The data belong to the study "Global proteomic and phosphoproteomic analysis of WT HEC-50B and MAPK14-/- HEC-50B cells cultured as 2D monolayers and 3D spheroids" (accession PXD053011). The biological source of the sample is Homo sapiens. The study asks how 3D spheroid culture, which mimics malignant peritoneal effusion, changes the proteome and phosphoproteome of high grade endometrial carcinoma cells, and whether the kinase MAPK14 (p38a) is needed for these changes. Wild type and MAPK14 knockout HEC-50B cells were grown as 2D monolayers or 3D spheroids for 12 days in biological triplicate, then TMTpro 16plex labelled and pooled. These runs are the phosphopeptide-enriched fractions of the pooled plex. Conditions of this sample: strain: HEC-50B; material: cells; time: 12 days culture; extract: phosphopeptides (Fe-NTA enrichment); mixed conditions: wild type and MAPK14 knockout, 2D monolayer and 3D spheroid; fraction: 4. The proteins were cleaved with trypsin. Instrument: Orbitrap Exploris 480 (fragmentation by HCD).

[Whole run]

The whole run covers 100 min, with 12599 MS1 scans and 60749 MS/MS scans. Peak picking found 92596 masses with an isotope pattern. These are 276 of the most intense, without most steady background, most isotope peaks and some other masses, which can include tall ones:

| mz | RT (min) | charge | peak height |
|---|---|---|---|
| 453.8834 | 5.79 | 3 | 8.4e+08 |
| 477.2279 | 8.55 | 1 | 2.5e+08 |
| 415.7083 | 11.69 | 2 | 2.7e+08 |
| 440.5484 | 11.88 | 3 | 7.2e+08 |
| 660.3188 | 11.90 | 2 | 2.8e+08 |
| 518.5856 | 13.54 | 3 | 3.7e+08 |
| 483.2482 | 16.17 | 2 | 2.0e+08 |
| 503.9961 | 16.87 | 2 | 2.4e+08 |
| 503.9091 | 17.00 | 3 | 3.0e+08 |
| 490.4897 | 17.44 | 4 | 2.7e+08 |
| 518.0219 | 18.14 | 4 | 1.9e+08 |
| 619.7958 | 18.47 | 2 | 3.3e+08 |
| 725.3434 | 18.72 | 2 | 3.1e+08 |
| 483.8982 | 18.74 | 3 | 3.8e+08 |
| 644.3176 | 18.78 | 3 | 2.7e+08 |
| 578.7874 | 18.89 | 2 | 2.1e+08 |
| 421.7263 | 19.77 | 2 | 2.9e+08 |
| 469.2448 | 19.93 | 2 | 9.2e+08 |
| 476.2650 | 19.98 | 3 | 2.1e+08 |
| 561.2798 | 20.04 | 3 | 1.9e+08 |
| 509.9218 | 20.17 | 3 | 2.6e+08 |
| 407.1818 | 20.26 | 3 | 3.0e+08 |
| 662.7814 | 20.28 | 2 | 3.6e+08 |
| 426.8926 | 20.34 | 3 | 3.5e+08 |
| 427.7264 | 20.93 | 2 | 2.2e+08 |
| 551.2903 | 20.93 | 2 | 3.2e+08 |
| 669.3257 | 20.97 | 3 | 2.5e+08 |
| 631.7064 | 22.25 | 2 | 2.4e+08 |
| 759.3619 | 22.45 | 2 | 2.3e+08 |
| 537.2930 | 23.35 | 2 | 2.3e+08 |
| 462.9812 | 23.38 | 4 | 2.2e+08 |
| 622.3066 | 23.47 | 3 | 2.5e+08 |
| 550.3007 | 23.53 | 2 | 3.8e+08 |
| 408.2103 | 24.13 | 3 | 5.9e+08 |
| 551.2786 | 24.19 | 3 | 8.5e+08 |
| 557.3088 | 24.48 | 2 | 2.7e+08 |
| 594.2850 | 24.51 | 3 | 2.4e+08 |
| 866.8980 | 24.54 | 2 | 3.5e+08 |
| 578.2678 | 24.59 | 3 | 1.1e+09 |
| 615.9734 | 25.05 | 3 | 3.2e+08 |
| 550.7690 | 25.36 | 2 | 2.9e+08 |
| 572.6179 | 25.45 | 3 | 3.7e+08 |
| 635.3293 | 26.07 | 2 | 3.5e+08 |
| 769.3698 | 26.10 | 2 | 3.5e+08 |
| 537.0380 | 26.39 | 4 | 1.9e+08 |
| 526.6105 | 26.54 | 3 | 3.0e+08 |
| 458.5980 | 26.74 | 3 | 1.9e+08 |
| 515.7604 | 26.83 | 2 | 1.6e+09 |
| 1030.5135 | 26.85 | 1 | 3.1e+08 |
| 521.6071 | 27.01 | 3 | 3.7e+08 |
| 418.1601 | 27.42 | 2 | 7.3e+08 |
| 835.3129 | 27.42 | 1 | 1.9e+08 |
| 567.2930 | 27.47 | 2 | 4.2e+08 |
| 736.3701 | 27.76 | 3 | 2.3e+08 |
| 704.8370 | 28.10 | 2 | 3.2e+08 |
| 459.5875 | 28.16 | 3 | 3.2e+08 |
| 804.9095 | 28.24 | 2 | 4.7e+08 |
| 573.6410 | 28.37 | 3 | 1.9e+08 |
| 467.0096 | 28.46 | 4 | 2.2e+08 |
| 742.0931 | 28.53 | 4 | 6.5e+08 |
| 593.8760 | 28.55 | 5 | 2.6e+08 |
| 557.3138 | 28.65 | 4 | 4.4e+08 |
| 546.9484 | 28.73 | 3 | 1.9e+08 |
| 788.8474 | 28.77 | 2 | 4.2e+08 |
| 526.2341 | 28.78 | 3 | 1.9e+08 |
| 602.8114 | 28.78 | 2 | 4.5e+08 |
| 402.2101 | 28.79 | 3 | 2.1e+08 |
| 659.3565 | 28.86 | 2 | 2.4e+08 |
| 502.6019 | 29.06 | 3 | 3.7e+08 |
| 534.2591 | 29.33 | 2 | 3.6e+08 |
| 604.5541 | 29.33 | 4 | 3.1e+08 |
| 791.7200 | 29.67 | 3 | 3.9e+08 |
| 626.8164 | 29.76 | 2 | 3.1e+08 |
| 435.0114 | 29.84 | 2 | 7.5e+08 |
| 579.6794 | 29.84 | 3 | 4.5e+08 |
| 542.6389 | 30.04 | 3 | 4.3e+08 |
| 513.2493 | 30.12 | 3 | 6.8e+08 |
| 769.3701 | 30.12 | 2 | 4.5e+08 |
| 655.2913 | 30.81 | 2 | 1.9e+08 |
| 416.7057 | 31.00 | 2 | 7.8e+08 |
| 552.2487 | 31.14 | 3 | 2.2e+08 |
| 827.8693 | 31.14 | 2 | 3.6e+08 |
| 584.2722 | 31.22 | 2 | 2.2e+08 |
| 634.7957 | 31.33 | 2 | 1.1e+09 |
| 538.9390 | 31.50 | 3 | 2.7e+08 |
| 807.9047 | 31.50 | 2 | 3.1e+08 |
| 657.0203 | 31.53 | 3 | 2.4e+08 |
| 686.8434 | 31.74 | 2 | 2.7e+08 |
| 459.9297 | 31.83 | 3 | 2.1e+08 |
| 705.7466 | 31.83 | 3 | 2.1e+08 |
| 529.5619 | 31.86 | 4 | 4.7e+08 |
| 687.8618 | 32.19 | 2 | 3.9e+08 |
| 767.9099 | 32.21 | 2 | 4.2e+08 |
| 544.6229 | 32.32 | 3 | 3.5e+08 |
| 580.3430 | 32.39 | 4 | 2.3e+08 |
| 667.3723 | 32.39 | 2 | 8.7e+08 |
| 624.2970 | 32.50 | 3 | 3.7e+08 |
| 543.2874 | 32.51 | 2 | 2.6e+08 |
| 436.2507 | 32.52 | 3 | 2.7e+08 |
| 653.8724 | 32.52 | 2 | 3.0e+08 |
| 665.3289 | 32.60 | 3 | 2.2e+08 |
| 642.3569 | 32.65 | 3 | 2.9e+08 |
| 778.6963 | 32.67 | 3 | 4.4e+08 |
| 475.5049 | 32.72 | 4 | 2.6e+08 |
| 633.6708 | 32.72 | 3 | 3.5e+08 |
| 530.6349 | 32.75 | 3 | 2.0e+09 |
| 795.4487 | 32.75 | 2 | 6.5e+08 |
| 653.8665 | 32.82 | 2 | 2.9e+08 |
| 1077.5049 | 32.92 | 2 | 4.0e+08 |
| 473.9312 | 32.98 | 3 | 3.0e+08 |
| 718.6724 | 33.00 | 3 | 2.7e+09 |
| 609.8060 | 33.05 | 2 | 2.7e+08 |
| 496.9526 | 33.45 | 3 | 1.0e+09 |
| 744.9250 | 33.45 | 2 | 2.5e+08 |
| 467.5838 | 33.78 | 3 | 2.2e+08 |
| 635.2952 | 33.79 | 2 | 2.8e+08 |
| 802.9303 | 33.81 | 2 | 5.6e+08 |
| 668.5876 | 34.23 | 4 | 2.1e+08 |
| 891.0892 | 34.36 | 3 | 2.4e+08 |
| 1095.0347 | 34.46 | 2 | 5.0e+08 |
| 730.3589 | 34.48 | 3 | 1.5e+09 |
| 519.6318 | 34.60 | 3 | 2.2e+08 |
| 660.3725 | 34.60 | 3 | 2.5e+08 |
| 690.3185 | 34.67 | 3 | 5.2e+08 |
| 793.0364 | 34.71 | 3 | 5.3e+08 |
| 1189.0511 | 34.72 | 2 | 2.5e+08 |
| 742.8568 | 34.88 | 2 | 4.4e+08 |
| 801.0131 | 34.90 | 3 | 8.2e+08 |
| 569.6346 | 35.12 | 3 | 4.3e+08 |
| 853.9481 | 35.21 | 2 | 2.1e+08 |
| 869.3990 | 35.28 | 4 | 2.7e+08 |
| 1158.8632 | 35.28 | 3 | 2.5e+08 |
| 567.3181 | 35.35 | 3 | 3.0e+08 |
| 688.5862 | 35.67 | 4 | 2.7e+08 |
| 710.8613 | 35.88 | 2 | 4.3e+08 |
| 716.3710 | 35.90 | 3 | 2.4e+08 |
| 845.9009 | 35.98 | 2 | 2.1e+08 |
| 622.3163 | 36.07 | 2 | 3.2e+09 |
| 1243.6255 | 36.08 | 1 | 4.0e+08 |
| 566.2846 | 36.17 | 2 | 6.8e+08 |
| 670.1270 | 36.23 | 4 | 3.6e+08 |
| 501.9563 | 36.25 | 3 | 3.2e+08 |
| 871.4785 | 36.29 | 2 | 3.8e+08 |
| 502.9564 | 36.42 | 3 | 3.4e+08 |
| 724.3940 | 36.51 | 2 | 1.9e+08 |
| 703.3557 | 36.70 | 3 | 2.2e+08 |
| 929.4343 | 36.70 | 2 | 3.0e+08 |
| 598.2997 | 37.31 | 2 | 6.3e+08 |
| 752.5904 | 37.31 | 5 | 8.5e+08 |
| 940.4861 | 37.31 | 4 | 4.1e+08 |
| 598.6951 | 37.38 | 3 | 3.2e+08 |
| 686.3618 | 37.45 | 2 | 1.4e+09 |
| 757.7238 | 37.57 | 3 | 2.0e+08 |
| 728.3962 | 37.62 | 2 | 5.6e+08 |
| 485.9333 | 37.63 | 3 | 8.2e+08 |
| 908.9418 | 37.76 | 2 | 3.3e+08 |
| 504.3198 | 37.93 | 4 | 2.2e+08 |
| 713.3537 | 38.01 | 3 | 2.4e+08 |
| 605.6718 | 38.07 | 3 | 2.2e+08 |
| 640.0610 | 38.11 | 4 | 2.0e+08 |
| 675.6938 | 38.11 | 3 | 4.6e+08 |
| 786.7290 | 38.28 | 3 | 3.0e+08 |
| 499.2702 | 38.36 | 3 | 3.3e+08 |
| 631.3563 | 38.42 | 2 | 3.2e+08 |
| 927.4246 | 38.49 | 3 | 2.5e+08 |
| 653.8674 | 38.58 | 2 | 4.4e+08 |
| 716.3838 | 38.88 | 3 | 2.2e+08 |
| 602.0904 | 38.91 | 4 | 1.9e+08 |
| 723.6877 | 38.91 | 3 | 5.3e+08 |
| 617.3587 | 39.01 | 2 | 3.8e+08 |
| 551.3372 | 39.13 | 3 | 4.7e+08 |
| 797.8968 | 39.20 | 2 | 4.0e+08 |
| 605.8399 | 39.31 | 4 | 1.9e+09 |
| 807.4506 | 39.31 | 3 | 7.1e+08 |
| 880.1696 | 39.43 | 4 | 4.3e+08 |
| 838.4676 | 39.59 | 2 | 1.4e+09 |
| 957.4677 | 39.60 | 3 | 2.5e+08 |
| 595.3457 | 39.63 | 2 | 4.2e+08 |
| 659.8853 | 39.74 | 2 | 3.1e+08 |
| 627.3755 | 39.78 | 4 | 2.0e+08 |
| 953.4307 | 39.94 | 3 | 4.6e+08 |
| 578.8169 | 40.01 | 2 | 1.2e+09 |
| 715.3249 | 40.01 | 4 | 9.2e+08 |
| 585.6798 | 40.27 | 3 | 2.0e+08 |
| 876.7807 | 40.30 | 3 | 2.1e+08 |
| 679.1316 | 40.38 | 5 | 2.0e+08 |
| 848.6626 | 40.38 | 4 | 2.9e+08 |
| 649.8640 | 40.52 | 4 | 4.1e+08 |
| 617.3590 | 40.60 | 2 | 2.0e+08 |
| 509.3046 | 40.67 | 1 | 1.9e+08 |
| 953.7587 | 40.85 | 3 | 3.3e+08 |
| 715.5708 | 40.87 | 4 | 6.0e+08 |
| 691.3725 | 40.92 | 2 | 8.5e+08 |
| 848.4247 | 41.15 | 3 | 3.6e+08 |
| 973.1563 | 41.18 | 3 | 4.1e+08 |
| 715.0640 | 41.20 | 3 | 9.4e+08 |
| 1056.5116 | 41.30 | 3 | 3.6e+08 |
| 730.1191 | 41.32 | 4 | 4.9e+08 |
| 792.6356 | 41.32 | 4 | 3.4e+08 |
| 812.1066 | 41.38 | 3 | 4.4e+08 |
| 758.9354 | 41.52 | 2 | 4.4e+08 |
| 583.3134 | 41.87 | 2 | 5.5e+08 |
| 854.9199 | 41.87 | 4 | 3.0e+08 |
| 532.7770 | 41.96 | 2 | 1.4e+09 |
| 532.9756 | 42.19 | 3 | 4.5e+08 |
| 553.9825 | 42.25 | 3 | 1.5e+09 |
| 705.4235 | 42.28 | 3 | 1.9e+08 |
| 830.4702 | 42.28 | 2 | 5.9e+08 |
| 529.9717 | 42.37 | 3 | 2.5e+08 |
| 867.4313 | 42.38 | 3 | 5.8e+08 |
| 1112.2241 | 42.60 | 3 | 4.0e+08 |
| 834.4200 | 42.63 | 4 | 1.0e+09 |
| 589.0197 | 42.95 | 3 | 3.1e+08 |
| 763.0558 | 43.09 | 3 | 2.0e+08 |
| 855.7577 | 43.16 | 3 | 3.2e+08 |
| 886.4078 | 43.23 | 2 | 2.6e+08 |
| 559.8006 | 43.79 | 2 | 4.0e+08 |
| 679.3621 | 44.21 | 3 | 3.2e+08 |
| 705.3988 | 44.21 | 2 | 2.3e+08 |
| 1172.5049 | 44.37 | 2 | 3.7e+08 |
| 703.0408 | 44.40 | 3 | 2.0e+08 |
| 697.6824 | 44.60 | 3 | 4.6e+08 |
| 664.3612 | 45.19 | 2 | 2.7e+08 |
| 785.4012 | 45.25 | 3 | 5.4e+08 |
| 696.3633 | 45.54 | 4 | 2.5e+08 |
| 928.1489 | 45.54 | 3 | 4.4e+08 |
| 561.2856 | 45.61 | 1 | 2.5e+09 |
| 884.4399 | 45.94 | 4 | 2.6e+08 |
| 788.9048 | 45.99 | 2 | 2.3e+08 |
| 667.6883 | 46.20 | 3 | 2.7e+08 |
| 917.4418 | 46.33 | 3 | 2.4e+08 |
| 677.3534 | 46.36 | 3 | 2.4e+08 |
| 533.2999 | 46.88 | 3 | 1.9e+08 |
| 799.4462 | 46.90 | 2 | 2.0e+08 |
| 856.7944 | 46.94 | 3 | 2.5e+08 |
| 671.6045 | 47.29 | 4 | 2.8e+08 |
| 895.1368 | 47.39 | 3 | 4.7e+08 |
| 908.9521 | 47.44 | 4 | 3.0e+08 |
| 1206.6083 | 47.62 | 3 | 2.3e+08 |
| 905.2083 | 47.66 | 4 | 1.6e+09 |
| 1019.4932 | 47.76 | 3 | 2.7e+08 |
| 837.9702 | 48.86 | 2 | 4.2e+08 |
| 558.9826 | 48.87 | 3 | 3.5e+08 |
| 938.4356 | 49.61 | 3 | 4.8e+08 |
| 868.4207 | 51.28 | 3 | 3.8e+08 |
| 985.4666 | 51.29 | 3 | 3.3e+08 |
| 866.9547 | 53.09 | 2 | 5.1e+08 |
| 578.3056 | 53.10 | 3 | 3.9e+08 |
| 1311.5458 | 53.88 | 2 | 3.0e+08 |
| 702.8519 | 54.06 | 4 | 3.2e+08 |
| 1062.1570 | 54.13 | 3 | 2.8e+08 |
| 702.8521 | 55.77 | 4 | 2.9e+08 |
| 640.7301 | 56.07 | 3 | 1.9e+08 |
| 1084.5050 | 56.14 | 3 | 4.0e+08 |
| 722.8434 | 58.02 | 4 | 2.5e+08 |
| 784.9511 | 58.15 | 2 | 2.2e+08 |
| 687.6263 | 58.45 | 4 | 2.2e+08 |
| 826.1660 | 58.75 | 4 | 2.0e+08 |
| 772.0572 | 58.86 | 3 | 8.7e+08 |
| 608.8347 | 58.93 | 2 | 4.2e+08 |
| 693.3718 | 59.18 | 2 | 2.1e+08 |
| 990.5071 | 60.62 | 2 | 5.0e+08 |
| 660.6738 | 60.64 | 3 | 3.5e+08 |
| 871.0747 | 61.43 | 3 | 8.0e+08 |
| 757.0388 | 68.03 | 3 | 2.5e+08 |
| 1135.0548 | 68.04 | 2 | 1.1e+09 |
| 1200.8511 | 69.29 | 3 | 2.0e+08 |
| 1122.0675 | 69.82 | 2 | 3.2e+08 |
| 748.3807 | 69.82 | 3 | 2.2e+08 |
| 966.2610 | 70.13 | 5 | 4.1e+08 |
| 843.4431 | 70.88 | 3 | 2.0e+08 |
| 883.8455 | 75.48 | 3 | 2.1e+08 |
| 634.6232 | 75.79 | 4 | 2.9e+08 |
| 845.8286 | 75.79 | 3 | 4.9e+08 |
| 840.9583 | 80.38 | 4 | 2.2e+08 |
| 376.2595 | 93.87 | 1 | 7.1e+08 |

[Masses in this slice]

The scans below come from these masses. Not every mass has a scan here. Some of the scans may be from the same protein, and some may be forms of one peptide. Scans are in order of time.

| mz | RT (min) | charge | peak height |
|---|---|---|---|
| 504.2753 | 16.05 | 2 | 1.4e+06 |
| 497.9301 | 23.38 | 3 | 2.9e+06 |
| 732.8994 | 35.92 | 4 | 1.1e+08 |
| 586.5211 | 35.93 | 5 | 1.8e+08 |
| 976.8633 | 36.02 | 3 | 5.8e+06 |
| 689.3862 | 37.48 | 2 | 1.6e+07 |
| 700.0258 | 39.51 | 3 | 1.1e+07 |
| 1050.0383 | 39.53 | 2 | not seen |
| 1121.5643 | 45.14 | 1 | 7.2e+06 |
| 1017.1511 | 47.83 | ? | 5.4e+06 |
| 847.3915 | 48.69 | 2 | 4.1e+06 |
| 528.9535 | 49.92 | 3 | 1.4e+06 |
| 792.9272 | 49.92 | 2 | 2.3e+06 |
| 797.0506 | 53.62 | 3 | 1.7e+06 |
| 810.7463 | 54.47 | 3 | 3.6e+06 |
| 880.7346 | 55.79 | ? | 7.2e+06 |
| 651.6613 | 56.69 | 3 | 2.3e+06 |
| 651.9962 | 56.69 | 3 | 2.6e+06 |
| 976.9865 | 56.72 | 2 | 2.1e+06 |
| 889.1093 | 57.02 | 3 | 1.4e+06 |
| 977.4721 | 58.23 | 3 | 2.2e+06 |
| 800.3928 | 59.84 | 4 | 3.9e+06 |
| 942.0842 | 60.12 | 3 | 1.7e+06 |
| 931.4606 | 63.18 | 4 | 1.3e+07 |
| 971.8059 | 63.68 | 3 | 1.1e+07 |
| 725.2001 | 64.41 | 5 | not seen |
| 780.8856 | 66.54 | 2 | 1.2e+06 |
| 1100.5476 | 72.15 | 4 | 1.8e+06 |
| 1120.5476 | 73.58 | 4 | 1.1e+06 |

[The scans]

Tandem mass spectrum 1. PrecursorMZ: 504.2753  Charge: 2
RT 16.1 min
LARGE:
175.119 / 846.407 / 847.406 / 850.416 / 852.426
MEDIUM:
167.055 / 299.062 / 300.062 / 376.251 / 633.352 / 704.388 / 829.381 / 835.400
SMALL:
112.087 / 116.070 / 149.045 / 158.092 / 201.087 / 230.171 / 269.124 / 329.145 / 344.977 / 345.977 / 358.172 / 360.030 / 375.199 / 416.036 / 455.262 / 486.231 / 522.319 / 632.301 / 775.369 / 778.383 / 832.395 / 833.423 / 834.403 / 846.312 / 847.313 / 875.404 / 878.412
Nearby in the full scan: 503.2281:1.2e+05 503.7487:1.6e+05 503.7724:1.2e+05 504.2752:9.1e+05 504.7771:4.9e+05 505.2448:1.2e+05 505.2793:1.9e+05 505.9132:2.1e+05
Putative IDs:
1) [+304.2071]-AAADAER (0.45)
From: Isoform 2 of Histone-lysine N-methyltransferase EHMT1 (EHMT1, Q9H9B1-2), if the peptide is right
Annotated peaks:
| m/z | ion |
|---|---|
| 112.09 | immonium R-NH3 |
| 158.09 | y1-NH3 |
| 175.12 | y1 |
| 329.15 | AADA internal |
| 358.17 | y3-NH3 |
| 375.20 | y3 |
| 376.25 | b1 |
| 632.30 | y6 |
| 633.35 | b4 |
| 704.39 | b5 |

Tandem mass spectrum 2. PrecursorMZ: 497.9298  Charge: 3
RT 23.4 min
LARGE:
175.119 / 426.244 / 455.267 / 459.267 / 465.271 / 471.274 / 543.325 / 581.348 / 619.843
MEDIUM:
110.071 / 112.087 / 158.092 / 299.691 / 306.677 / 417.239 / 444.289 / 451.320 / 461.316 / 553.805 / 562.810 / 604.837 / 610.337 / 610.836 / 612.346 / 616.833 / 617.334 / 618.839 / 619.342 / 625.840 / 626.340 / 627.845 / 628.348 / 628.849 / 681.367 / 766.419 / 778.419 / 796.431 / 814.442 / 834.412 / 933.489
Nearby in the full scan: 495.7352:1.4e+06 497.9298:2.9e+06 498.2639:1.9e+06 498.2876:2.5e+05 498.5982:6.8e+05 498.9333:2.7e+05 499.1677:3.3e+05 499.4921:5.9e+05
Putative IDs:
1) [+304.2071]-RHPSS[+79.9663]PSALR (0.99)
From: Vinexin (SORBS3, O60504)
Annotated peaks:
| m/z | ion |
|---|---|
| 110.07 | immonium H |
| 112.09 | immonium R-NH3 |
| 158.09 | y1-NH3 |
| 175.12 | y1 |
| 299.69 | b2++ |
| 306.68 | y6-H3PO4++ |
| 426.24 | b5-H3PO4++ |
| 461.32 | b1 |
| 465.27 | precursor-H3PO4+++ |
| 543.33 | y5 |
| 553.81 | b8-H3PO4++ |
| 581.35 | b2-NH3 |
| 610.34 | b9-H3PO4++ |
| 610.84 | b9-H3PO4++ 13C |
| 612.35 | y6-H3PO4 |
| 796.43 | y8-H3PO4 |
| 933.49 | y9-H3PO4 |

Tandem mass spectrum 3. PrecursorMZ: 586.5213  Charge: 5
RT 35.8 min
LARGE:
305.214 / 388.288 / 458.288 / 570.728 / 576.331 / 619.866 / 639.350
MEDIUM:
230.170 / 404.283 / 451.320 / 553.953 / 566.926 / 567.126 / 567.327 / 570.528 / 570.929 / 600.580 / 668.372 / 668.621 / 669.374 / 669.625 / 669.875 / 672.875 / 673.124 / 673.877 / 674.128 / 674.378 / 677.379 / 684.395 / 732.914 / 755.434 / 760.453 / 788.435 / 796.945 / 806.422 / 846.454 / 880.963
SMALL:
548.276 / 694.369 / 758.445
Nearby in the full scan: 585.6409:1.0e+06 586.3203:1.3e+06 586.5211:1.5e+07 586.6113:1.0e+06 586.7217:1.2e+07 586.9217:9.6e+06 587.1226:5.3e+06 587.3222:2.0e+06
Putative IDs:
1) [+304.2071]-VGDTEK[+304.2071]PEPERS[+79.9663]PPNRK[+304.2071] (0.99)
From: Splicing factor C9orf78 (C9orf78, Q9NZ63)
Annotated peaks:
| m/z | ion |
|---|---|
| 305.21 | whole tag |
| 404.28 | b1 |
| 451.32 | y1 |
| 458.29 | y5++ |
| 566.93 | precursor-H3PO4^5 |
| 567.13 | precursor-H3PO4^5 13C |
| 567.33 | precursor-H3PO4^5 13C2 |
| 576.33 | b3 |
| 619.87 | b6++ |
| 677.38 | b4 |
| 732.91 | b8++ |
| 760.45 | TEK[+304.2071]P internal |
| 796.95 | y11-H3PO4++ |
| 806.42 | b5 |

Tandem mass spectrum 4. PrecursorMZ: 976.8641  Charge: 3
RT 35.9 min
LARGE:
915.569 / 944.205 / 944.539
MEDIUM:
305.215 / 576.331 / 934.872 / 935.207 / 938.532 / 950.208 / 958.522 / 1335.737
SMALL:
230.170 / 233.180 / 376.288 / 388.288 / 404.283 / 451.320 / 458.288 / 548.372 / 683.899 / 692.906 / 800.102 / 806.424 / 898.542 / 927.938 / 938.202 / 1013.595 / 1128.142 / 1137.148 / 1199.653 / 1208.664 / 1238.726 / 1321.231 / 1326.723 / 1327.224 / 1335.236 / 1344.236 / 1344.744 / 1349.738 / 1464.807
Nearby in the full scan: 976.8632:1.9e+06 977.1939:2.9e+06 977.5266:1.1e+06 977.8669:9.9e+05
The same neutral mass as scan 3, at another charge and at about the same time. Recurring here: scan 3's b1, b3, b5, y1 and y5++.
Putative IDs:
1) [+304.2071]-VGDTEK[+304.2071]PEPERS[+79.9663]PPNRK[+304.2071] (0.90)
From: Splicing factor C9orf78 (C9orf78, Q9NZ63)
Annotated peaks:
| m/z | ion |
|---|---|
| 305.22 | whole tag |
| 376.29 | a1 |
| 404.28 | b1 |
| 451.32 | y1 |
| 458.29 | y5++ |
| 576.33 | b3 |
| 683.90 | y9-H3PO4++ |
| 806.42 | b5 |
| 898.54 | y5-NH3 |
| 915.57 | y5 |
| 944.21 | precursor-H3PO4+++ |
| 944.54 | precursor-H3PO4+++ 13C |
| 958.52 | b12-H3PO4++ |
| 1128.14 | y14-H3PO4++ |
| 1238.73 | b6 |
| 1464.81 | b8 |

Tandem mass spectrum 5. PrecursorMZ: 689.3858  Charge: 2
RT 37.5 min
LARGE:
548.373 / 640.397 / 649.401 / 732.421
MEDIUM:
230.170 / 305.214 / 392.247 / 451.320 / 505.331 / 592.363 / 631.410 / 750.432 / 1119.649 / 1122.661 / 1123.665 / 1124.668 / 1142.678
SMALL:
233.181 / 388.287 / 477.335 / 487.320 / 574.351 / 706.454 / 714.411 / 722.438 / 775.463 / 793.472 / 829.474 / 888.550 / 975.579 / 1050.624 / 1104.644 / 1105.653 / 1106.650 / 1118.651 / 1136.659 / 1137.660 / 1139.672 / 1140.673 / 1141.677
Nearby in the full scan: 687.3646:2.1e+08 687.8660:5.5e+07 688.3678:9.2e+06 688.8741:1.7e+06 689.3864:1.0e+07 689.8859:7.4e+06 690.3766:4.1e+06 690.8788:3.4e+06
Putative IDs:
1) [+304.2071]-SLSGT[+79.9663]PK[+304.2071] (0.98)
From: Protein KIBRA (WWC1, Q8IX03)
Annotated peaks:
| m/z | ion |
|---|---|
| 305.21 | whole tag |
| 392.25 | b1 |
| 451.32 | y1 |
| 477.34 | a2 |
| 487.32 | b2-H2O |
| 505.33 | b2 |
| 548.37 | y2 |
| 574.35 | b3-H2O |
| 592.36 | b3 |
| 631.41 | y3-H3PO4 |
| 640.40 | precursor-H3PO4++ |
| 732.42 | b5-H3PO4 |
| 775.46 | y5-H3PO4 |
| 829.47 | b6-H3PO4 |
| 888.55 | y6-H3PO4 |

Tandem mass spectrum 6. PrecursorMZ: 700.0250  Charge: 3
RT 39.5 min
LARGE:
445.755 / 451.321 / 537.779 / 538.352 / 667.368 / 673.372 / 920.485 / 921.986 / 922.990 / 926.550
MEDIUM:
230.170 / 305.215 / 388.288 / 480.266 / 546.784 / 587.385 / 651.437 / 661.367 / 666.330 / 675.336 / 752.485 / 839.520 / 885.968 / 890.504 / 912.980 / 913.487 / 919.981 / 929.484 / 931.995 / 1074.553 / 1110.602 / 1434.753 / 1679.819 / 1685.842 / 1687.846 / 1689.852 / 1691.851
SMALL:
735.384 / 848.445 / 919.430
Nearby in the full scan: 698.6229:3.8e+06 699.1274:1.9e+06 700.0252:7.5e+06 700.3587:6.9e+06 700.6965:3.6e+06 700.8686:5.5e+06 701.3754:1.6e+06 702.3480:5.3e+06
Putative IDs:
1) [+304.2071]-LNRSDS[+79.9663]DSSTLSK[+304.2071] (0.99)
From: Protein KIBRA (WWC1, Q8IX03)
Annotated peaks:
| m/z | ion |
|---|---|
| 305.22 | whole tag |
| 445.76 | b5++ |
| 451.32 | y1 |
| 480.27 | b6-H3PO4++ |
| 537.78 | b7-H3PO4++ |
| 538.35 | y2 |
| 651.44 | y3 |
| 667.37 | precursor-H3PO4+++ |
| 675.34 | b10-H3PO4++ |
| 752.49 | y4 |
| 839.52 | y5 |
| 890.50 | b5 |
| 926.55 | y6 |
| 1074.55 | b7-H3PO4 |
| 1110.60 | y8-H3PO4 |

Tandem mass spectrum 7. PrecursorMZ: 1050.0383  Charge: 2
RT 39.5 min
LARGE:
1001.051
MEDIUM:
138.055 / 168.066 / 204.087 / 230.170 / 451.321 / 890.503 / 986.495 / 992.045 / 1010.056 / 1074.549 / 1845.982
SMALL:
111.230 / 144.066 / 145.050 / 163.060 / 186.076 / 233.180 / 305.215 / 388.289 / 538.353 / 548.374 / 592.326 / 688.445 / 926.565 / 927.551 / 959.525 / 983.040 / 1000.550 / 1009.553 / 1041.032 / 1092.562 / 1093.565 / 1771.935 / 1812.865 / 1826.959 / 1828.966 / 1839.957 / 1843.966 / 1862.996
Putative IDs:
1) [+304.2071]-LNRSDS[+79.9663]DSSTLSK[+304.2071] with an M+1 precursor (0.50)
2) [+304.2071]-LNRSDSDS[+79.9663]STLSK[+304.2071] with an M+1 precursor (0.20)
3) [+304.2071]-LNRSDSDSS[+79.9663]TLSK[+304.2071] with an M+1 precursor (0.15)
4) [+304.2071]-LNRSDSDSST[+79.9663]LSK[+304.2071] with an M+1 precursor (0.05)
The peaks do not settle the modification site.
From: Protein KIBRA (WWC1, Q8IX03)
Annotated peaks (first sequence):
| m/z | ion |
|---|---|
| 305.22 | whole tag |
| 451.32 | y1 |
| 538.35 | y2 |
| 688.45 | b3 |
| 890.50 | b5 |
| 959.53 | b6-H3PO4 |
| 1000.55 | precursor-H3PO4++ |
| 1001.05 | precursor-H3PO4++ 13C |
| 1041.03 | precursor-NH3++ |
| 1074.55 | b7-H3PO4 |

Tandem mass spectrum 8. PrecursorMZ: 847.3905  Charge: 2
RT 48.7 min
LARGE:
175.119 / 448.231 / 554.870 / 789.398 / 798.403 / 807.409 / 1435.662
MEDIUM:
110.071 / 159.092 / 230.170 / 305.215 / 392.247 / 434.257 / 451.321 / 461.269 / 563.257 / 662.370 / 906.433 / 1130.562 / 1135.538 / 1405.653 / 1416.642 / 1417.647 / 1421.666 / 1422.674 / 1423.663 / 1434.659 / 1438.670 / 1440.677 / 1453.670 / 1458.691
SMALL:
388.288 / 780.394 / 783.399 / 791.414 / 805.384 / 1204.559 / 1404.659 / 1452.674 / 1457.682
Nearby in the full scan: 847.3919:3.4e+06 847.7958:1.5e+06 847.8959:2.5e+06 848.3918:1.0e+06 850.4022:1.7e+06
Putative IDs:
1) [+304.2071]-SS[+79.9663]TQTLEDSWR (0.98)
From: Protein KIBRA (WWC1, Q8IX03)
Annotated peaks:
| m/z | ion |
|---|---|
| 159.09 | immonium W |
| 175.12 | y1 |
| 305.22 | whole tag |
| 392.25 | b1 |
| 448.23 | y3 |
| 461.27 | b2-H3PO4 |
| 563.26 | y4 |
| 798.40 | precursor-H3PO4++ |
| 805.38 | y6 |
| 906.43 | y7 |
| 1135.54 | y9 |
| 1204.56 | y10-H3PO4 |

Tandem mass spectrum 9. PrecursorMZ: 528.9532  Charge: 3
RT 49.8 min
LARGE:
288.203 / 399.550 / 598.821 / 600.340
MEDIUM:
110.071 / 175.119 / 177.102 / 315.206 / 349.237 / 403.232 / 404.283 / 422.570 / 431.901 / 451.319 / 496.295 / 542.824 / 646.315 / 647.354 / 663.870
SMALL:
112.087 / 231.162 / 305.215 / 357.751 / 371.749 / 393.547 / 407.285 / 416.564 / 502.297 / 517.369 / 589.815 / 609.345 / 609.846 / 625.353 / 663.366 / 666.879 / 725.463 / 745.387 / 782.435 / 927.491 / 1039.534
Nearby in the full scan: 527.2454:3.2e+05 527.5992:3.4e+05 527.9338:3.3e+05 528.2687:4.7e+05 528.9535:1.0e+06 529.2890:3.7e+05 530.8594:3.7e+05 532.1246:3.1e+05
Putative IDs:
1) [+304.2071]-RVS[+79.9663]LVGADDLR (0.98)
From: Protein scribble homolog (SCRIB, Q14160)
Annotated peaks:
| m/z | ion |
|---|---|
| 112.09 | immonium R-NH3 |
| 175.12 | y1 |
| 231.16 | b1++ |
| 288.20 | y2 |
| 305.22 | whole tag |
| 315.21 | b3-H3PO4++ |
| 371.75 | b4-H3PO4++ |
| 403.23 | y3 |
| 496.30 | precursor-H3PO4+++ |
| 542.82 | b8-H3PO4++ |
| 600.34 | b9-H3PO4++ |
| 646.32 | y6 |
| 745.39 | y7 |
| 927.49 | y9-H3PO4 |

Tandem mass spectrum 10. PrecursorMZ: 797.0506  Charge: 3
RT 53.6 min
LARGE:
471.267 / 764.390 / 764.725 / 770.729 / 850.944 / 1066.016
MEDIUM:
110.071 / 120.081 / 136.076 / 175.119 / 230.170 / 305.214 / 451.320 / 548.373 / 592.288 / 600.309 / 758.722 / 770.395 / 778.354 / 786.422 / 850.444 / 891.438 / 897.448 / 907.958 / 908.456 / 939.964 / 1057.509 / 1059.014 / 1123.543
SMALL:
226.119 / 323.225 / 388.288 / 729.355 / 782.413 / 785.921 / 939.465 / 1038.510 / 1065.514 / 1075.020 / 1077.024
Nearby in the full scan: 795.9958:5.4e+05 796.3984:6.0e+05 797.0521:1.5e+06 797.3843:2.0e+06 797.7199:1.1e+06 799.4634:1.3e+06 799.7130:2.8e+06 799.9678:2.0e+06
Putative IDs:
1) [+304.2071]-GDDEGIFISRVS[+79.9663]EEGPAAR (0.85)
2) [+304.2071]-GDDEGIFIS[+79.9663]RVSEEGPAAR (0.15)
The peaks do not settle the modification site.
From: Protein scribble homolog (SCRIB, Q14160)
Annotated peaks (first sequence):
| m/z | ion |
|---|---|
| 120.08 | immonium F |
| 175.12 | y1 |
| 226.12 | GPA internal |
| 305.21 | whole tag |
| 471.27 | y5 |
| 592.29 | b3 |
| 600.31 | y6 |
| 729.36 | y7 |
| 764.39 | precursor-H3PO4+++ |
| 764.73 | precursor-H3PO4+++ 13C |
| 778.35 | b5 |
| 785.92 | y15-H3PO4++ |
| 786.42 | y15-H3PO4++ 13C |
| 850.44 | y16-H3PO4++ |
| 850.94 | y16-H3PO4++ 13C |
| 891.44 | b6 |
| 897.45 | y9-H3PO4 |
| 907.96 | y17-H3PO4++ |
| 908.46 | y17-H3PO4++ 13C |
| 939.47 | b15-H3PO4++ |
| 939.96 | b15-H3PO4++ 13C |
| 1038.51 | b7 |

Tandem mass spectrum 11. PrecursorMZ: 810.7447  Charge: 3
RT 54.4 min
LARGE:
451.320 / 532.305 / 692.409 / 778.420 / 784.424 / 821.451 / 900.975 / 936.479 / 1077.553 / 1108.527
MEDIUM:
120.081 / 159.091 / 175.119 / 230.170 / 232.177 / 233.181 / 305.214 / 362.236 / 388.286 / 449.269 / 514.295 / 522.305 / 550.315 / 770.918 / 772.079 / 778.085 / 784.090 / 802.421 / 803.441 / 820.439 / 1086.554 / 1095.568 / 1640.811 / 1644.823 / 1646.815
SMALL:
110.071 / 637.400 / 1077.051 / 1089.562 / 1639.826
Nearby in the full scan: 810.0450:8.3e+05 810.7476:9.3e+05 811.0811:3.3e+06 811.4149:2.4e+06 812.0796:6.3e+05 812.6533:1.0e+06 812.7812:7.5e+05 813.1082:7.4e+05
Putative IDs:
1) [+304.2071]-GST[+79.9663]PYK[+304.2071]GDDEGIFISR (0.95)
2) [+304.2071]-GSTPY[+79.9663]K[+304.2071]GDDEGIFISR (0.05)
The peaks do not settle the modification site.
From: Protein scribble homolog (SCRIB, Q14160)
Annotated peaks (first sequence):
| m/z | ion |
|---|---|
| 120.08 | immonium F |
| 175.12 | y1 |
| 305.21 | whole tag |
| 362.24 | b1 |
| 449.27 | b2 |
| 522.31 | y4 |
| 532.31 | b3-H3PO4 |
| 692.41 | y6 |
| 770.92 | y11++ |
| 778.09 | precursor-H3PO4+++ |
| 778.42 | precursor-H3PO4+++ 13C |
| 803.44 | y7-H2O |
| 821.45 | y7 |
| 900.98 | y13++ |
| 936.48 | y8 |
| 1108.53 | y10 |

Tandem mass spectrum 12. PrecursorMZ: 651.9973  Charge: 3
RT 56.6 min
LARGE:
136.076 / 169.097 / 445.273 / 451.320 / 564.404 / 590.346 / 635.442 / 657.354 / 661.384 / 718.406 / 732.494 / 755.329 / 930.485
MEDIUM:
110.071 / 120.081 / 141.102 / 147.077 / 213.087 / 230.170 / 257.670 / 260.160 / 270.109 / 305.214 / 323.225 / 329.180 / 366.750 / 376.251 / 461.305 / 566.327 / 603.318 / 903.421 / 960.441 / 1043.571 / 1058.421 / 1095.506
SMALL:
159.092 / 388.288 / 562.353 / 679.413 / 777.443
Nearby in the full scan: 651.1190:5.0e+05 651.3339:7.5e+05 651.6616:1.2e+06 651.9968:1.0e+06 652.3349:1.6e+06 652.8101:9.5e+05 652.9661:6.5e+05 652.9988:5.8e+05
Putative IDs:
1) [+304.2071]-AS[+79.9663]PDMDGYPALK[+304.2071] with an M+1 precursor (0.99)
From: Protein KIBRA (WWC1, Q8IX03)
Annotated peaks:
| m/z | ion |
|---|---|
| 136.08 | immonium Y |
| 141.10 | PA-CO internal |
| 169.10 | PA internal |
| 213.09 | PD internal |
| 305.21 | whole tag |
| 366.75 | y4++ |
| 376.25 | b1 |
| 445.27 | b2-H3PO4 |
| 451.32 | y1 |
| 564.40 | y2 |
| 635.44 | y3 |
| 657.35 | b4-H3PO4 |
| 732.49 | y4 |
| 755.33 | b4 |
| 903.42 | b6-H3PO4 |
| 960.44 | b7-H3PO4 |
| 1058.42 | b7 |

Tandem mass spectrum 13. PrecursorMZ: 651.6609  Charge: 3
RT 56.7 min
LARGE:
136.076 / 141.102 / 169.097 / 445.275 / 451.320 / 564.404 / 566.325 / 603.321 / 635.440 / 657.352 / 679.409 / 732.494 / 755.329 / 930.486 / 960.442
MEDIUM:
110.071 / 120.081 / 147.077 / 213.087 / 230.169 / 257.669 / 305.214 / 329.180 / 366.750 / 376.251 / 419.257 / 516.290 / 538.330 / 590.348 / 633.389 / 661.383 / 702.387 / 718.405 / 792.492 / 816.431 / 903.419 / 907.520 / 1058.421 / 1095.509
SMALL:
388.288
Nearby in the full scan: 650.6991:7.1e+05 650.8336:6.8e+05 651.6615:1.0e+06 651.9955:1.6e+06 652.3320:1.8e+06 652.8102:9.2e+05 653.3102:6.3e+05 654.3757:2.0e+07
Putative IDs:
1) [+304.2071]-AS[+79.9663]PDMDGYPALK[+304.2071] (0.99)
From: Protein KIBRA (WWC1, Q8IX03)
Annotated peaks:
| m/z | ion |
|---|---|
| 136.08 | immonium Y |
| 141.10 | PA-CO internal |
| 169.10 | PA internal |
| 213.09 | PD internal |
| 305.21 | whole tag |
| 366.75 | y4++ |
| 376.25 | b1 |
| 445.28 | b2-H3PO4 |
| 451.32 | y1 |
| 564.40 | y2 |
| 635.44 | y3 |
| 732.49 | y4 |
| 755.33 | b4 |
| 903.42 | b6-H3PO4 |
| 960.44 | b7-H3PO4 |
| 1058.42 | b7 |

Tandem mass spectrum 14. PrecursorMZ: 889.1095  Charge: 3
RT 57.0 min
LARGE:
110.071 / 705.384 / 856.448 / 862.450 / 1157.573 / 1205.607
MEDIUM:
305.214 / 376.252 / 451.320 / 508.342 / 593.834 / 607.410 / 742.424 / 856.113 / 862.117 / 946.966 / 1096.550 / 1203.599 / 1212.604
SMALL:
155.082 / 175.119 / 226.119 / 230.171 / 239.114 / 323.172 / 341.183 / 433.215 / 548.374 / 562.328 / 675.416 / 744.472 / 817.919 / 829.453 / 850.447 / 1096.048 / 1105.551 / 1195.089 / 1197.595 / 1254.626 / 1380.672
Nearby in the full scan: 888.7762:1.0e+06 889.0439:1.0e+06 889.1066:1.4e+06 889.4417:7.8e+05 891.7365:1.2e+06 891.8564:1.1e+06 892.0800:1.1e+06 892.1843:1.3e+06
Putative IDs:
1) [+304.2071]-AWLGGGSPRPGS[+79.9663]PAC[+57.0215]SPVLGSGGR with an M+1 precursor (0.85)
From: Diacylglycerol kinase theta (DGKQ, P52824)
Annotated peaks:
| m/z | ion |
|---|---|
| 175.12 | y1 |
| 305.21 | whole tag |
| 376.25 | b1 |
| 433.22 | y5 |
| 562.33 | b2 |
| 593.83 | b9++ |
| 675.42 | b3 |
| 705.38 | b12-H3PO4++ |
| 742.42 | y8 |
| 829.45 | y9 |
| 856.11 | precursor-H3PO4+++ |
| 856.45 | precursor-H3PO4+++ 13C |
| 1096.05 | y23-H3PO4++ |
| 1096.55 | y23-H3PO4++ 13C |
| 1157.57 | y12 |
| 1380.67 | y15-H3PO4 |

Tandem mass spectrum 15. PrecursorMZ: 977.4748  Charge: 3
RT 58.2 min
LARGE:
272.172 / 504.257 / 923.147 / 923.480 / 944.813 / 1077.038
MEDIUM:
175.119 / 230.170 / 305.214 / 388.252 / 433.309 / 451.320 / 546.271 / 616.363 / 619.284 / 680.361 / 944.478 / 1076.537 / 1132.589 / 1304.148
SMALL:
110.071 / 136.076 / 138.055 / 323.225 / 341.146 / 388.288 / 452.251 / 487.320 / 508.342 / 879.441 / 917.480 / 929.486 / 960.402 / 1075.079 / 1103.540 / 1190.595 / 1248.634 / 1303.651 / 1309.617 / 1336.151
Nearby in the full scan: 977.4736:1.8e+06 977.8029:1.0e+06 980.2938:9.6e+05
Putative IDs:
1) [+304.2071]-M[+15.9949]VEPENAVTITPLRPEDDYS[+79.9663]PR with an M+1 precursor (0.75)
From: Protein scribble homolog (SCRIB, Q14160), if the peptide is right
Annotated peaks:
| m/z | ion |
|---|---|
| 136.08 | immonium Y |
| 175.12 | y1 |
| 272.17 | y2 |
| 305.21 | whole tag |
| 341.15 | PEN internal |
| 452.25 | b1 |
| 487.32 | b2-CH4SO |
| 504.26 | y4-H3PO4 |
| 616.36 | b3-CH4SO |
| 619.28 | y5-H3PO4 |
| 680.36 | b3 |
| 944.48 | precursor-H3PO4+++ |
| 944.81 | precursor-H3PO4+++ 13C |
| 960.40 | y8-H3PO4 |
| 1076.54 | y19-H3PO4++ |
| 1077.04 | y19-H3PO4++ 13C |
| 1190.60 | b8 |

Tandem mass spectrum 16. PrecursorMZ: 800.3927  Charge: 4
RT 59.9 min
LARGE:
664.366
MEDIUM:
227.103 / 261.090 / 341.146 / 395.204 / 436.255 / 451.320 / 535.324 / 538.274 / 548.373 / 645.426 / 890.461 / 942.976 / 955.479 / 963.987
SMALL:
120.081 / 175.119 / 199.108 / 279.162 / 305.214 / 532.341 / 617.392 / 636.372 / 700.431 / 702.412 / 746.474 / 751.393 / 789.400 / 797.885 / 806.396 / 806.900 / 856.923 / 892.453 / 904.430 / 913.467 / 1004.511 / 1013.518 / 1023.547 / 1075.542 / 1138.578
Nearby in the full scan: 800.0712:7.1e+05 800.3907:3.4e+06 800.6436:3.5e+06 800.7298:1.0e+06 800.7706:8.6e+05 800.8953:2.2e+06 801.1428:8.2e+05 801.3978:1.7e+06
Putative IDs:
1) [+304.2071]-MVEPENAVTITPLRPEDDYS[+79.9663]PRER (0.99)
From: Protein scribble homolog (SCRIB, Q14160)
Annotated peaks:
| m/z | ion |
|---|---|
| 175.12 | y1 |
| 199.11 | TP internal |
| 227.10 | EP internal |
| 279.16 | y4++ |
| 305.21 | whole tag |
| 341.15 | PEN internal |
| 395.20 | y6-H3PO4++ |
| 436.26 | b1 |
| 535.32 | b2 |
| 636.37 | a3 |
| 664.37 | b3 |
| 789.40 | y6-H3PO4 |
| 806.40 | y13-H3PO4++ |
| 806.90 | y13-H3PO4++ 13C |
| 856.92 | y14-H3PO4++ |
| 890.46 | b5 |
| 904.43 | y7-H3PO4 |
| 913.47 | y15-H3PO4++ |
| 963.99 | y16-H3PO4++ |
| 1004.51 | b6 |
| 1013.52 | y17-H3PO4++ |
| 1075.54 | b7 |

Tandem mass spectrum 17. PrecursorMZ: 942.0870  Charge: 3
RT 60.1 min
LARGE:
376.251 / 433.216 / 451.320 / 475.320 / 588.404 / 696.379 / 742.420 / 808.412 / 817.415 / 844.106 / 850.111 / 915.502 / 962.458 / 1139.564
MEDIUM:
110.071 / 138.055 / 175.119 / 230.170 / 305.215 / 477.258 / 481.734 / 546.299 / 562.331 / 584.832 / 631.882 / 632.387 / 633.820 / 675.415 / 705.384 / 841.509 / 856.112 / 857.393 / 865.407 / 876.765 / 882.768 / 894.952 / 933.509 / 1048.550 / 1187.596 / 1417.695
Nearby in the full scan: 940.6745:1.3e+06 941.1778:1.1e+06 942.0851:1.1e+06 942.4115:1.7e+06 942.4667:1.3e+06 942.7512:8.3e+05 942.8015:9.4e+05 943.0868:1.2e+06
Putative IDs:
1) [+304.2071]-AWLGGGS[+79.9663]PRPGS[+79.9663]PAC[+57.0215]S[+79.9663]PVLGSGGR (0.85)
From: Diacylglycerol kinase theta (DGKQ, P52824)
Annotated peaks:
| m/z | ion |
|---|---|
| 175.12 | y1 |
| 305.22 | whole tag |
| 376.25 | b1 |
| 433.22 | y5 |
| 546.30 | y6 |
| 562.33 | b2 |
| 584.83 | b9-H3PO4++ |
| 633.82 | b9++ |
| 675.42 | b3 |
| 742.42 | y8 |
| 857.39 | y17-H3PO4++ |
| 915.50 | b7-H3PO4 |
| 1139.56 | y12-H3PO4 |

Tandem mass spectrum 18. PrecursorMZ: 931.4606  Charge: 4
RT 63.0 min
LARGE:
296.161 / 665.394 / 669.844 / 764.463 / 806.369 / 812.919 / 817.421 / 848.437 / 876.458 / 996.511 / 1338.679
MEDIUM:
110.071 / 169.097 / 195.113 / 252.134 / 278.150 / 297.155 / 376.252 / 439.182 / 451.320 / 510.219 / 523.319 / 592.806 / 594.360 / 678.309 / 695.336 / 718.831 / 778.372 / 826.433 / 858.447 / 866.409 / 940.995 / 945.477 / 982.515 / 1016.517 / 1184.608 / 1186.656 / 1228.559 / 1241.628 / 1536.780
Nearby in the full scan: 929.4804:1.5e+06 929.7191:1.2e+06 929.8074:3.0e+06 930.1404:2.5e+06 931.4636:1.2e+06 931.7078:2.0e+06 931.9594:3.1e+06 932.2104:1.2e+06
Putative IDs:
1) [+304.2071]-AFAAVPTSHPPEDAPAQPPTPGPAAS[+79.9663]PEQLSFR (0.80)
2) [+304.2071]-AFAAVPTSHPPEDAPAQPPTPGPAASPEQLS[+79.9663]FR (0.15)
The peaks do not settle the modification site.
From: Protein scribble homolog (SCRIB, Q14160)
Annotated peaks (first sequence):
| m/z | ion |
|---|---|
| 110.07 | immonium H |
| 169.10 | AP internal |
| 195.11 | PP internal |
| 252.13 | PGP internal |
| 278.15 | PPT-H2O internal |
| 296.16 | PPT internal |
| 297.16 | PAQ internal |
| 376.25 | b1 |
| 439.18 | PPED internal |
| 510.22 | PPEDA internal |
| 523.32 | b2 |
| 592.81 | y11-H3PO4++ |
| 594.36 | b3 |
| 665.39 | b4 |
| 669.84 | y13-H3PO4++ |
| 718.83 | y13++ |
| 764.46 | b5 |
| 812.92 | b13++ |
| 817.42 | y16-H3PO4++ |
| 848.44 | b14++ |
| 858.45 | y7-H2O |
| 866.41 | y16++ |
| 876.46 | y7 |
| 945.48 | y8-H3PO4 |
| 996.51 | b17++ |
| 1016.52 | y9-H3PO4 |
| 1184.61 | y11-H3PO4 |
| 1186.66 | b9 |
| 1241.63 | y12-H3PO4 |
| 1338.68 | y13-H3PO4 |
| 1536.78 | y15-H3PO4 |

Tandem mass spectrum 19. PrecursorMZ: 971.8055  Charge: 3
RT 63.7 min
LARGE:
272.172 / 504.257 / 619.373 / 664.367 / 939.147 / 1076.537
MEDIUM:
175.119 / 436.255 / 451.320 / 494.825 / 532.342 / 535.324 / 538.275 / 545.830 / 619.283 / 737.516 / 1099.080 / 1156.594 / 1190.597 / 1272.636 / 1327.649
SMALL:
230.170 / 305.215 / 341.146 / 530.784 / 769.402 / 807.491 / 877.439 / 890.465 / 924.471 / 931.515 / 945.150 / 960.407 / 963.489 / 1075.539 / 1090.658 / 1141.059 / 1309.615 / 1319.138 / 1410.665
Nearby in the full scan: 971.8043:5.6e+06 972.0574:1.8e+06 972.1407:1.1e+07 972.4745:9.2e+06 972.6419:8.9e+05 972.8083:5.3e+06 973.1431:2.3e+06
Relative to scan 16, this peptide measures about 285.15 Da lighter. Shared peaks include that scan's b1, b2, b3, b5, b7 and y1.
Putative IDs:
1) [+304.2071]-MVEPENAVTITPLRPEDDYS[+79.9663]PR (0.90)
From: Protein scribble homolog (SCRIB, Q14160)
Annotated peaks:
| m/z | ion |
|---|---|
| 175.12 | y1 |
| 272.17 | y2 |
| 305.22 | whole tag |
| 341.15 | PEN internal |
| 436.26 | b1 |
| 504.26 | y4-H3PO4 |
| 535.32 | b2 |
| 619.28 | y5-H3PO4 |
| 664.37 | b3 |
| 890.47 | b5 |
| 939.15 | precursor-H3PO4+++ |
| 960.41 | y8-H3PO4 |
| 963.49 | y17-H3PO4++ |
| 1075.54 | b7 |
| 1076.54 | y19-H3PO4++ |
| 1099.08 | b17++ |
| 1141.06 | y20-H3PO4++ |
| 1156.59 | b18++ |
| 1190.60 | y21-H3PO4++ |
| 1272.64 | b20-H3PO4++ |

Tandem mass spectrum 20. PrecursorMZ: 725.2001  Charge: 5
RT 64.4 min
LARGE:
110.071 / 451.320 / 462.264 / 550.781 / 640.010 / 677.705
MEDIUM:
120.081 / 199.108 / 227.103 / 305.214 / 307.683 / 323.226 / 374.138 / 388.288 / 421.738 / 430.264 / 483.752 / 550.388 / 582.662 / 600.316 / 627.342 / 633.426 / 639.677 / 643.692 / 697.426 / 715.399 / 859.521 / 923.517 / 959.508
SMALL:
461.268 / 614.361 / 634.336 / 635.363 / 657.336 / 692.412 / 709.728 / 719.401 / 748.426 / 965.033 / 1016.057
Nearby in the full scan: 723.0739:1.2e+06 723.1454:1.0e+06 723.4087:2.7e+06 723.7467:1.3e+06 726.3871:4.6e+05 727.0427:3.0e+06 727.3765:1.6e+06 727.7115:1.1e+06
Putative IDs:
1) [+304.2071]-TAHLDEEVNK[+304.2071]GDILVVATGQPEM[+15.9949]VK[+304.2071] (0.90)
From: C-1-tetrahydrofolate synthase, cytoplasmic (MTHFD1, P11586)
Annotated peaks:
| m/z | ion |
|---|---|
| 110.07 | immonium H |
| 199.11 | PE-CO internal |
| 227.10 | PE internal |
| 305.21 | whole tag |
| 307.68 | b3++ |
| 374.14 | PEM[+15.9949] internal |
| 421.74 | b5++ |
| 430.26 | y5-CH4SO++ |
| 451.32 | y1 |
| 462.26 | y5++ |
| 550.39 | y2 |
| 550.78 | b7++ |
| 582.66 | b10+++ |
| 600.32 | b8++ |
| 614.36 | b3 |
| 633.43 | y3-CH4SO |
| 640.01 | b12+++ |
| 657.34 | b9++ |
| 677.71 | b13+++ |
| 697.43 | y3 |
| 715.40 | b14+++ |
| 719.40 | NK[+304.2071]GD internal |
| 748.43 | b15+++ |
| 859.52 | y5-CH4SO |
| 923.52 | y5 |
| 959.51 | b12++ |
| 1016.06 | b13++ |

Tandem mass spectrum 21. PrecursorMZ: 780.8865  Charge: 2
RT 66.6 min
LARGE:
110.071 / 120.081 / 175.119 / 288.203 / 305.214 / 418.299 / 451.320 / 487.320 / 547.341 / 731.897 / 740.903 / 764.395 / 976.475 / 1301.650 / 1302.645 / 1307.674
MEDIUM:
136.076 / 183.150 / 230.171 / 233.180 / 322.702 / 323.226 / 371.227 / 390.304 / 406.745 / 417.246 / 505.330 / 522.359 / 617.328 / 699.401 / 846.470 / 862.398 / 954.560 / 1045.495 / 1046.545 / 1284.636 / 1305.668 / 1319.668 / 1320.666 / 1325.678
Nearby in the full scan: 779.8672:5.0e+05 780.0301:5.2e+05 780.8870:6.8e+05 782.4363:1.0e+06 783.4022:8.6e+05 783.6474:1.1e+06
Putative IDs:
1) [+304.2071]-LS[+79.9663]PDFAEELR (0.99)
From: a variant or close relative of Protein scribble homolog (SCRIB, Q14160)
Annotated peaks:
| m/z | ion |
|---|---|
| 120.08 | immonium F |
| 175.12 | y1 |
| 288.20 | y2 |
| 305.21 | whole tag |
| 390.30 | a1 |
| 417.25 | y3 |
| 418.30 | b1 |
| 487.32 | b2-H3PO4 |
| 617.33 | y5 |
| 699.40 | b4-H3PO4 |
| 731.90 | precursor-H3PO4++ |
| 764.40 | y6 |
| 846.47 | b5-H3PO4 |
| 862.40 | y7-NH3 |
| 976.48 | y8 |
| 1045.50 | y9-H3PO4 |
| 1046.55 | b7-H3PO4 |

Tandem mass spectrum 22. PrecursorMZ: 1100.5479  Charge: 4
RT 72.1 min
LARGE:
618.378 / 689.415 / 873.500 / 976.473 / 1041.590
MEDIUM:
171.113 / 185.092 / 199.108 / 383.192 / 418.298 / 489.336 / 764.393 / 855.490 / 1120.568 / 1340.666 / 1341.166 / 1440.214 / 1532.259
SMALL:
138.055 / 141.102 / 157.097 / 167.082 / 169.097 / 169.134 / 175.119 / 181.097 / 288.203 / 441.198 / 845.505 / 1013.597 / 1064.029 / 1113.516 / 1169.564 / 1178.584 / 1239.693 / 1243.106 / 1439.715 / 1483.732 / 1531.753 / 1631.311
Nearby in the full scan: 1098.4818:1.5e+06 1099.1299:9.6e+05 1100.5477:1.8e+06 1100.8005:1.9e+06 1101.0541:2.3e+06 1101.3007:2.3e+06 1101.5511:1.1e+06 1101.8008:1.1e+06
Against scan 21, the neutral mass is about 2838.40 Da heavier. Recurring here: that scan's b1, y1, y2, y6 and y8.
Putative IDs:
1) [+304.2071]-LAEAPSPAPTPSPTPVEDLGPQTSTSPGRLS[+79.9663]PDFAEELR (0.55)
2) [+304.2071]-LAEAPSPAPTPSPTPVEDLGPQTSTS[+79.9663]PGRLSPDFAEELR (0.20)
3) [+304.2071]-LAEAPSPAPTPSPTPVEDLGPQTS[+79.9663]TSPGRLSPDFAEELR (0.05)
The peaks do not settle the modification site.
From: a variant or close relative of Protein scribble homolog (SCRIB, Q14160), if the peptide is right
Annotated peaks (first sequence):
| m/z | ion |
|---|---|
| 141.10 | AP-CO internal |
| 157.10 | PS-CO internal |
| 167.08 | PS-H2O internal |
| 169.10 | AP internal |
| 171.11 | LG internal |
| 175.12 | y1 |
| 181.10 | PT-H2O internal |
| 185.09 | PS internal |
| 199.11 | PT internal |
| 288.20 | y2 |
| 383.19 | PTPS internal |
| 418.30 | b1 |
| 441.20 | PVED internal |
| 489.34 | b2 |
| 618.38 | b3 |
| 689.42 | b4 |
| 764.39 | y6 |
| 845.51 | a6 |
| 855.49 | b6-H2O |
| 873.50 | b6 |
| 976.47 | y8 |
| 1013.60 | a8 |
| 1041.59 | b8 |
| 1064.03 | y20-H3PO4++ |
| 1120.57 | y21-H3PO4++ |
| 1169.56 | y21++ |
| 1239.69 | b10 |
| 1340.67 | y25-H3PO4++ |
| 1341.17 | y25-H3PO4++ 13C |
| 1439.72 | y27-H3PO4++ |
| 1440.21 | y27-H3PO4++ 13C |
| 1531.75 | y29-H3PO4++ |
| 1532.26 | y29-H3PO4++ 13C |

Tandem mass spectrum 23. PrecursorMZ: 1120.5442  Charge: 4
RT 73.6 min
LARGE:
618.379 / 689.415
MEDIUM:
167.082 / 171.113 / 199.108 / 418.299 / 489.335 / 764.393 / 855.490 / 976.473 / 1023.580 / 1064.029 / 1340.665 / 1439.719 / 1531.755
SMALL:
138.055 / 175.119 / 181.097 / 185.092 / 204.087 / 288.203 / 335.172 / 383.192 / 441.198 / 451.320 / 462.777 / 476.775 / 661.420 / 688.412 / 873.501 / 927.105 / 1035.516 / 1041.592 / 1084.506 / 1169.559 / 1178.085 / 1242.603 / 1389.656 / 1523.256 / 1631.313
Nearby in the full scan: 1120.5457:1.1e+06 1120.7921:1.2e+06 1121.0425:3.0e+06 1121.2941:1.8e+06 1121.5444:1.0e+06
Putative IDs:
1) [+304.2071]-LAEAPSPAPT[+79.9663]PSPTPVEDLGPQTSTSPGRLS[+79.9663]PDFAEELR (0.25)
2) [+304.2071]-LAEAPSPAPTPS[+79.9663]PTPVEDLGPQTSTSPGRLS[+79.9663]PDFAEELR (0.15)
3) [+304.2071]-LAEAPS[+79.9663]PAPTPSPTPVEDLGPQTSTSPGRLS[+79.9663]PDFAEELR (0.10)
4) [+304.2071]-LAEAPSPAPT[+79.9663]PSPTPVEDLGPQTSTS[+79.9663]PGRLSPDFAEELR (0.10)
The peaks do not settle the modification site.
From: a variant or close relative of Protein scribble homolog (SCRIB, Q14160), if the peptide is right
Annotated peaks (first sequence):
| m/z | ion |
|---|---|
| 167.08 | PS-H2O internal |
| 171.11 | LG internal |
| 175.12 | y1 |
| 181.10 | PT-H2O internal |
| 185.09 | PS internal |
| 199.11 | PT internal |
| 288.20 | y2 |
| 383.19 | PSPT internal |
| 418.30 | b1 |
| 441.20 | PVED internal |
| 489.34 | b2 |
| 618.38 | b3 |
| 661.42 | a4 |
| 689.42 | b4 |
| 764.39 | y6 |
| 855.49 | b6-H2O |
| 873.50 | b6 |
| 976.47 | y8 |
| 1023.58 | b8-H2O |
| 1035.52 | y19-H3PO4++ |
| 1041.59 | b8 |
| 1064.03 | y20-H3PO4++ |
| 1084.51 | y19++ |
| 1169.56 | y21++ |
| 1178.09 | y22-H3PO4++ |
| 1242.60 | y23-H3PO4++ |
| 1340.67 | y25-H3PO4++ |
| 1389.66 | y25++ |
| 1439.72 | y27-H3PO4++ |
| 1531.76 | y29-H3PO4++ |

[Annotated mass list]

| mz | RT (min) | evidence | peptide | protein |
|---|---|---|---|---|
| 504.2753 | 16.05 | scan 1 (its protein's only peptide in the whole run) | [+304.2071]-AAADAER (only a guess) | EHMT1, if the peptide is right (rests on one peptide) |
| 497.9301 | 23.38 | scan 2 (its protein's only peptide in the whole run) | [+304.2071]-RHPSS[+79.9663]PSALR | SORBS3 (rests on one peptide) |
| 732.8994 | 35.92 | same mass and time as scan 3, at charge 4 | [+304.2071]-VGDTEK[+304.2071]PEPERS[+79.9663]PPNRK[+304.2071] | C9orf78 |
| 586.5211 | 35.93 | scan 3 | [+304.2071]-VGDTEK[+304.2071]PEPERS[+79.9663]PPNRK[+304.2071] | C9orf78 |
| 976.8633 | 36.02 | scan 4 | [+304.2071]-VGDTEK[+304.2071]PEPERS[+79.9663]PPNRK[+304.2071] | C9orf78 |
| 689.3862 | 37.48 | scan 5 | [+304.2071]-SLSGT[+79.9663]PK[+304.2071] | WWC1 |
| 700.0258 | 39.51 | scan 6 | [+304.2071]-LNRSDS[+79.9663]DSSTLSK[+304.2071] | WWC1 |
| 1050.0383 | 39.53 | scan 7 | [+304.2071]-LNRSDS[+79.9663]DSSTLSK[+304.2071] with an M+1 precursor (site uncertain) | WWC1 |
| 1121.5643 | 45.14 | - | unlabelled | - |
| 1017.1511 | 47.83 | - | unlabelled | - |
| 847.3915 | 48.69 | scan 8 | [+304.2071]-SS[+79.9663]TQTLEDSWR | WWC1 |
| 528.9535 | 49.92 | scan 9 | [+304.2071]-RVS[+79.9663]LVGADDLR | SCRIB |
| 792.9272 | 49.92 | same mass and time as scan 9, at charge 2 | [+304.2071]-RVS[+79.9663]LVGADDLR | SCRIB |
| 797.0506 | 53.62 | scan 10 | [+304.2071]-GDDEGIFISRVS[+79.9663]EEGPAAR (site uncertain) | SCRIB |
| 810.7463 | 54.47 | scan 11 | [+304.2071]-GST[+79.9663]PYK[+304.2071]GDDEGIFISR (site uncertain) | SCRIB |
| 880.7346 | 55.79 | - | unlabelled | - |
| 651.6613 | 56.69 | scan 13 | [+304.2071]-AS[+79.9663]PDMDGYPALK[+304.2071] | WWC1 |
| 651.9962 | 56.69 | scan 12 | [+304.2071]-AS[+79.9663]PDMDGYPALK[+304.2071] with an M+1 precursor | WWC1 |
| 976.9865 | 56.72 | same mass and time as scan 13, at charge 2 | [+304.2071]-AS[+79.9663]PDMDGYPALK[+304.2071] | WWC1 |
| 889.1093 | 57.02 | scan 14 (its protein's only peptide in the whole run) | [+304.2071]-AWLGGGSPRPGS[+79.9663]PAC[+57.0215]SPVLGSGGR with an M+1 precursor | DGKQ (rests on one peptide) |
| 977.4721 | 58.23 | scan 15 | [+304.2071]-M[+15.9949]VEPENAVTITPLRPEDDYS[+79.9663]PR with an M+1 precursor (uncertain) | SCRIB, if the peptide is right |
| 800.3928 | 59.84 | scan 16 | [+304.2071]-MVEPENAVTITPLRPEDDYS[+79.9663]PRER | SCRIB |
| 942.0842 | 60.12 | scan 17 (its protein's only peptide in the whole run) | [+304.2071]-AWLGGGS[+79.9663]PRPGS[+79.9663]PAC[+57.0215]S[+79.9663]PVLGSGGR | DGKQ (rests on one peptide) |
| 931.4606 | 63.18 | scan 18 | [+304.2071]-AFAAVPTSHPPEDAPAQPPTPGPAAS[+79.9663]PEQLSFR (site uncertain) | SCRIB |
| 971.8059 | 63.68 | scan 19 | [+304.2071]-MVEPENAVTITPLRPEDDYS[+79.9663]PR | SCRIB |
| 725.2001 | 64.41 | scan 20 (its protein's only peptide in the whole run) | [+304.2071]-TAHLDEEVNK[+304.2071]GDILVVATGQPEM[+15.9949]VK[+304.2071] | MTHFD1 (rests on one peptide) |
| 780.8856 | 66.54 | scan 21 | [+304.2071]-LS[+79.9663]PDFAEELR | a variant or close relative of SCRIB |
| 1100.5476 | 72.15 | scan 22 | [+304.2071]-LAEAPSPAPTPSPTPVEDLGPQTSTSPGRLS[+79.9663]PDFAEELR (uncertain) | a variant or close relative of SCRIB, if the peptide is right |
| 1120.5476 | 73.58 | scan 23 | [+304.2071]-LAEAPSPAPT[+79.9663]PSPTPVEDLGPQTSTSPGRLS[+79.9663]PDFAEELR (only a guess) | a variant or close relative of SCRIB, if the peptide is right |

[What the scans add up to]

- Scans 5, 6, 7, 8, 12 and 13: 4 peptides of Protein KIBRA (WWC1, Q8IX03). These scans cover residues 523-529, 833-843, 875-886 and 942-954 of its 1113 residues.
- Scans 9, 10, 11, 16, 18, 19 and 21: 7 peptides of Protein scribble homolog (SCRIB, Q14160) or of its close relatives. Scans 15, 22 and 23 may belong here too.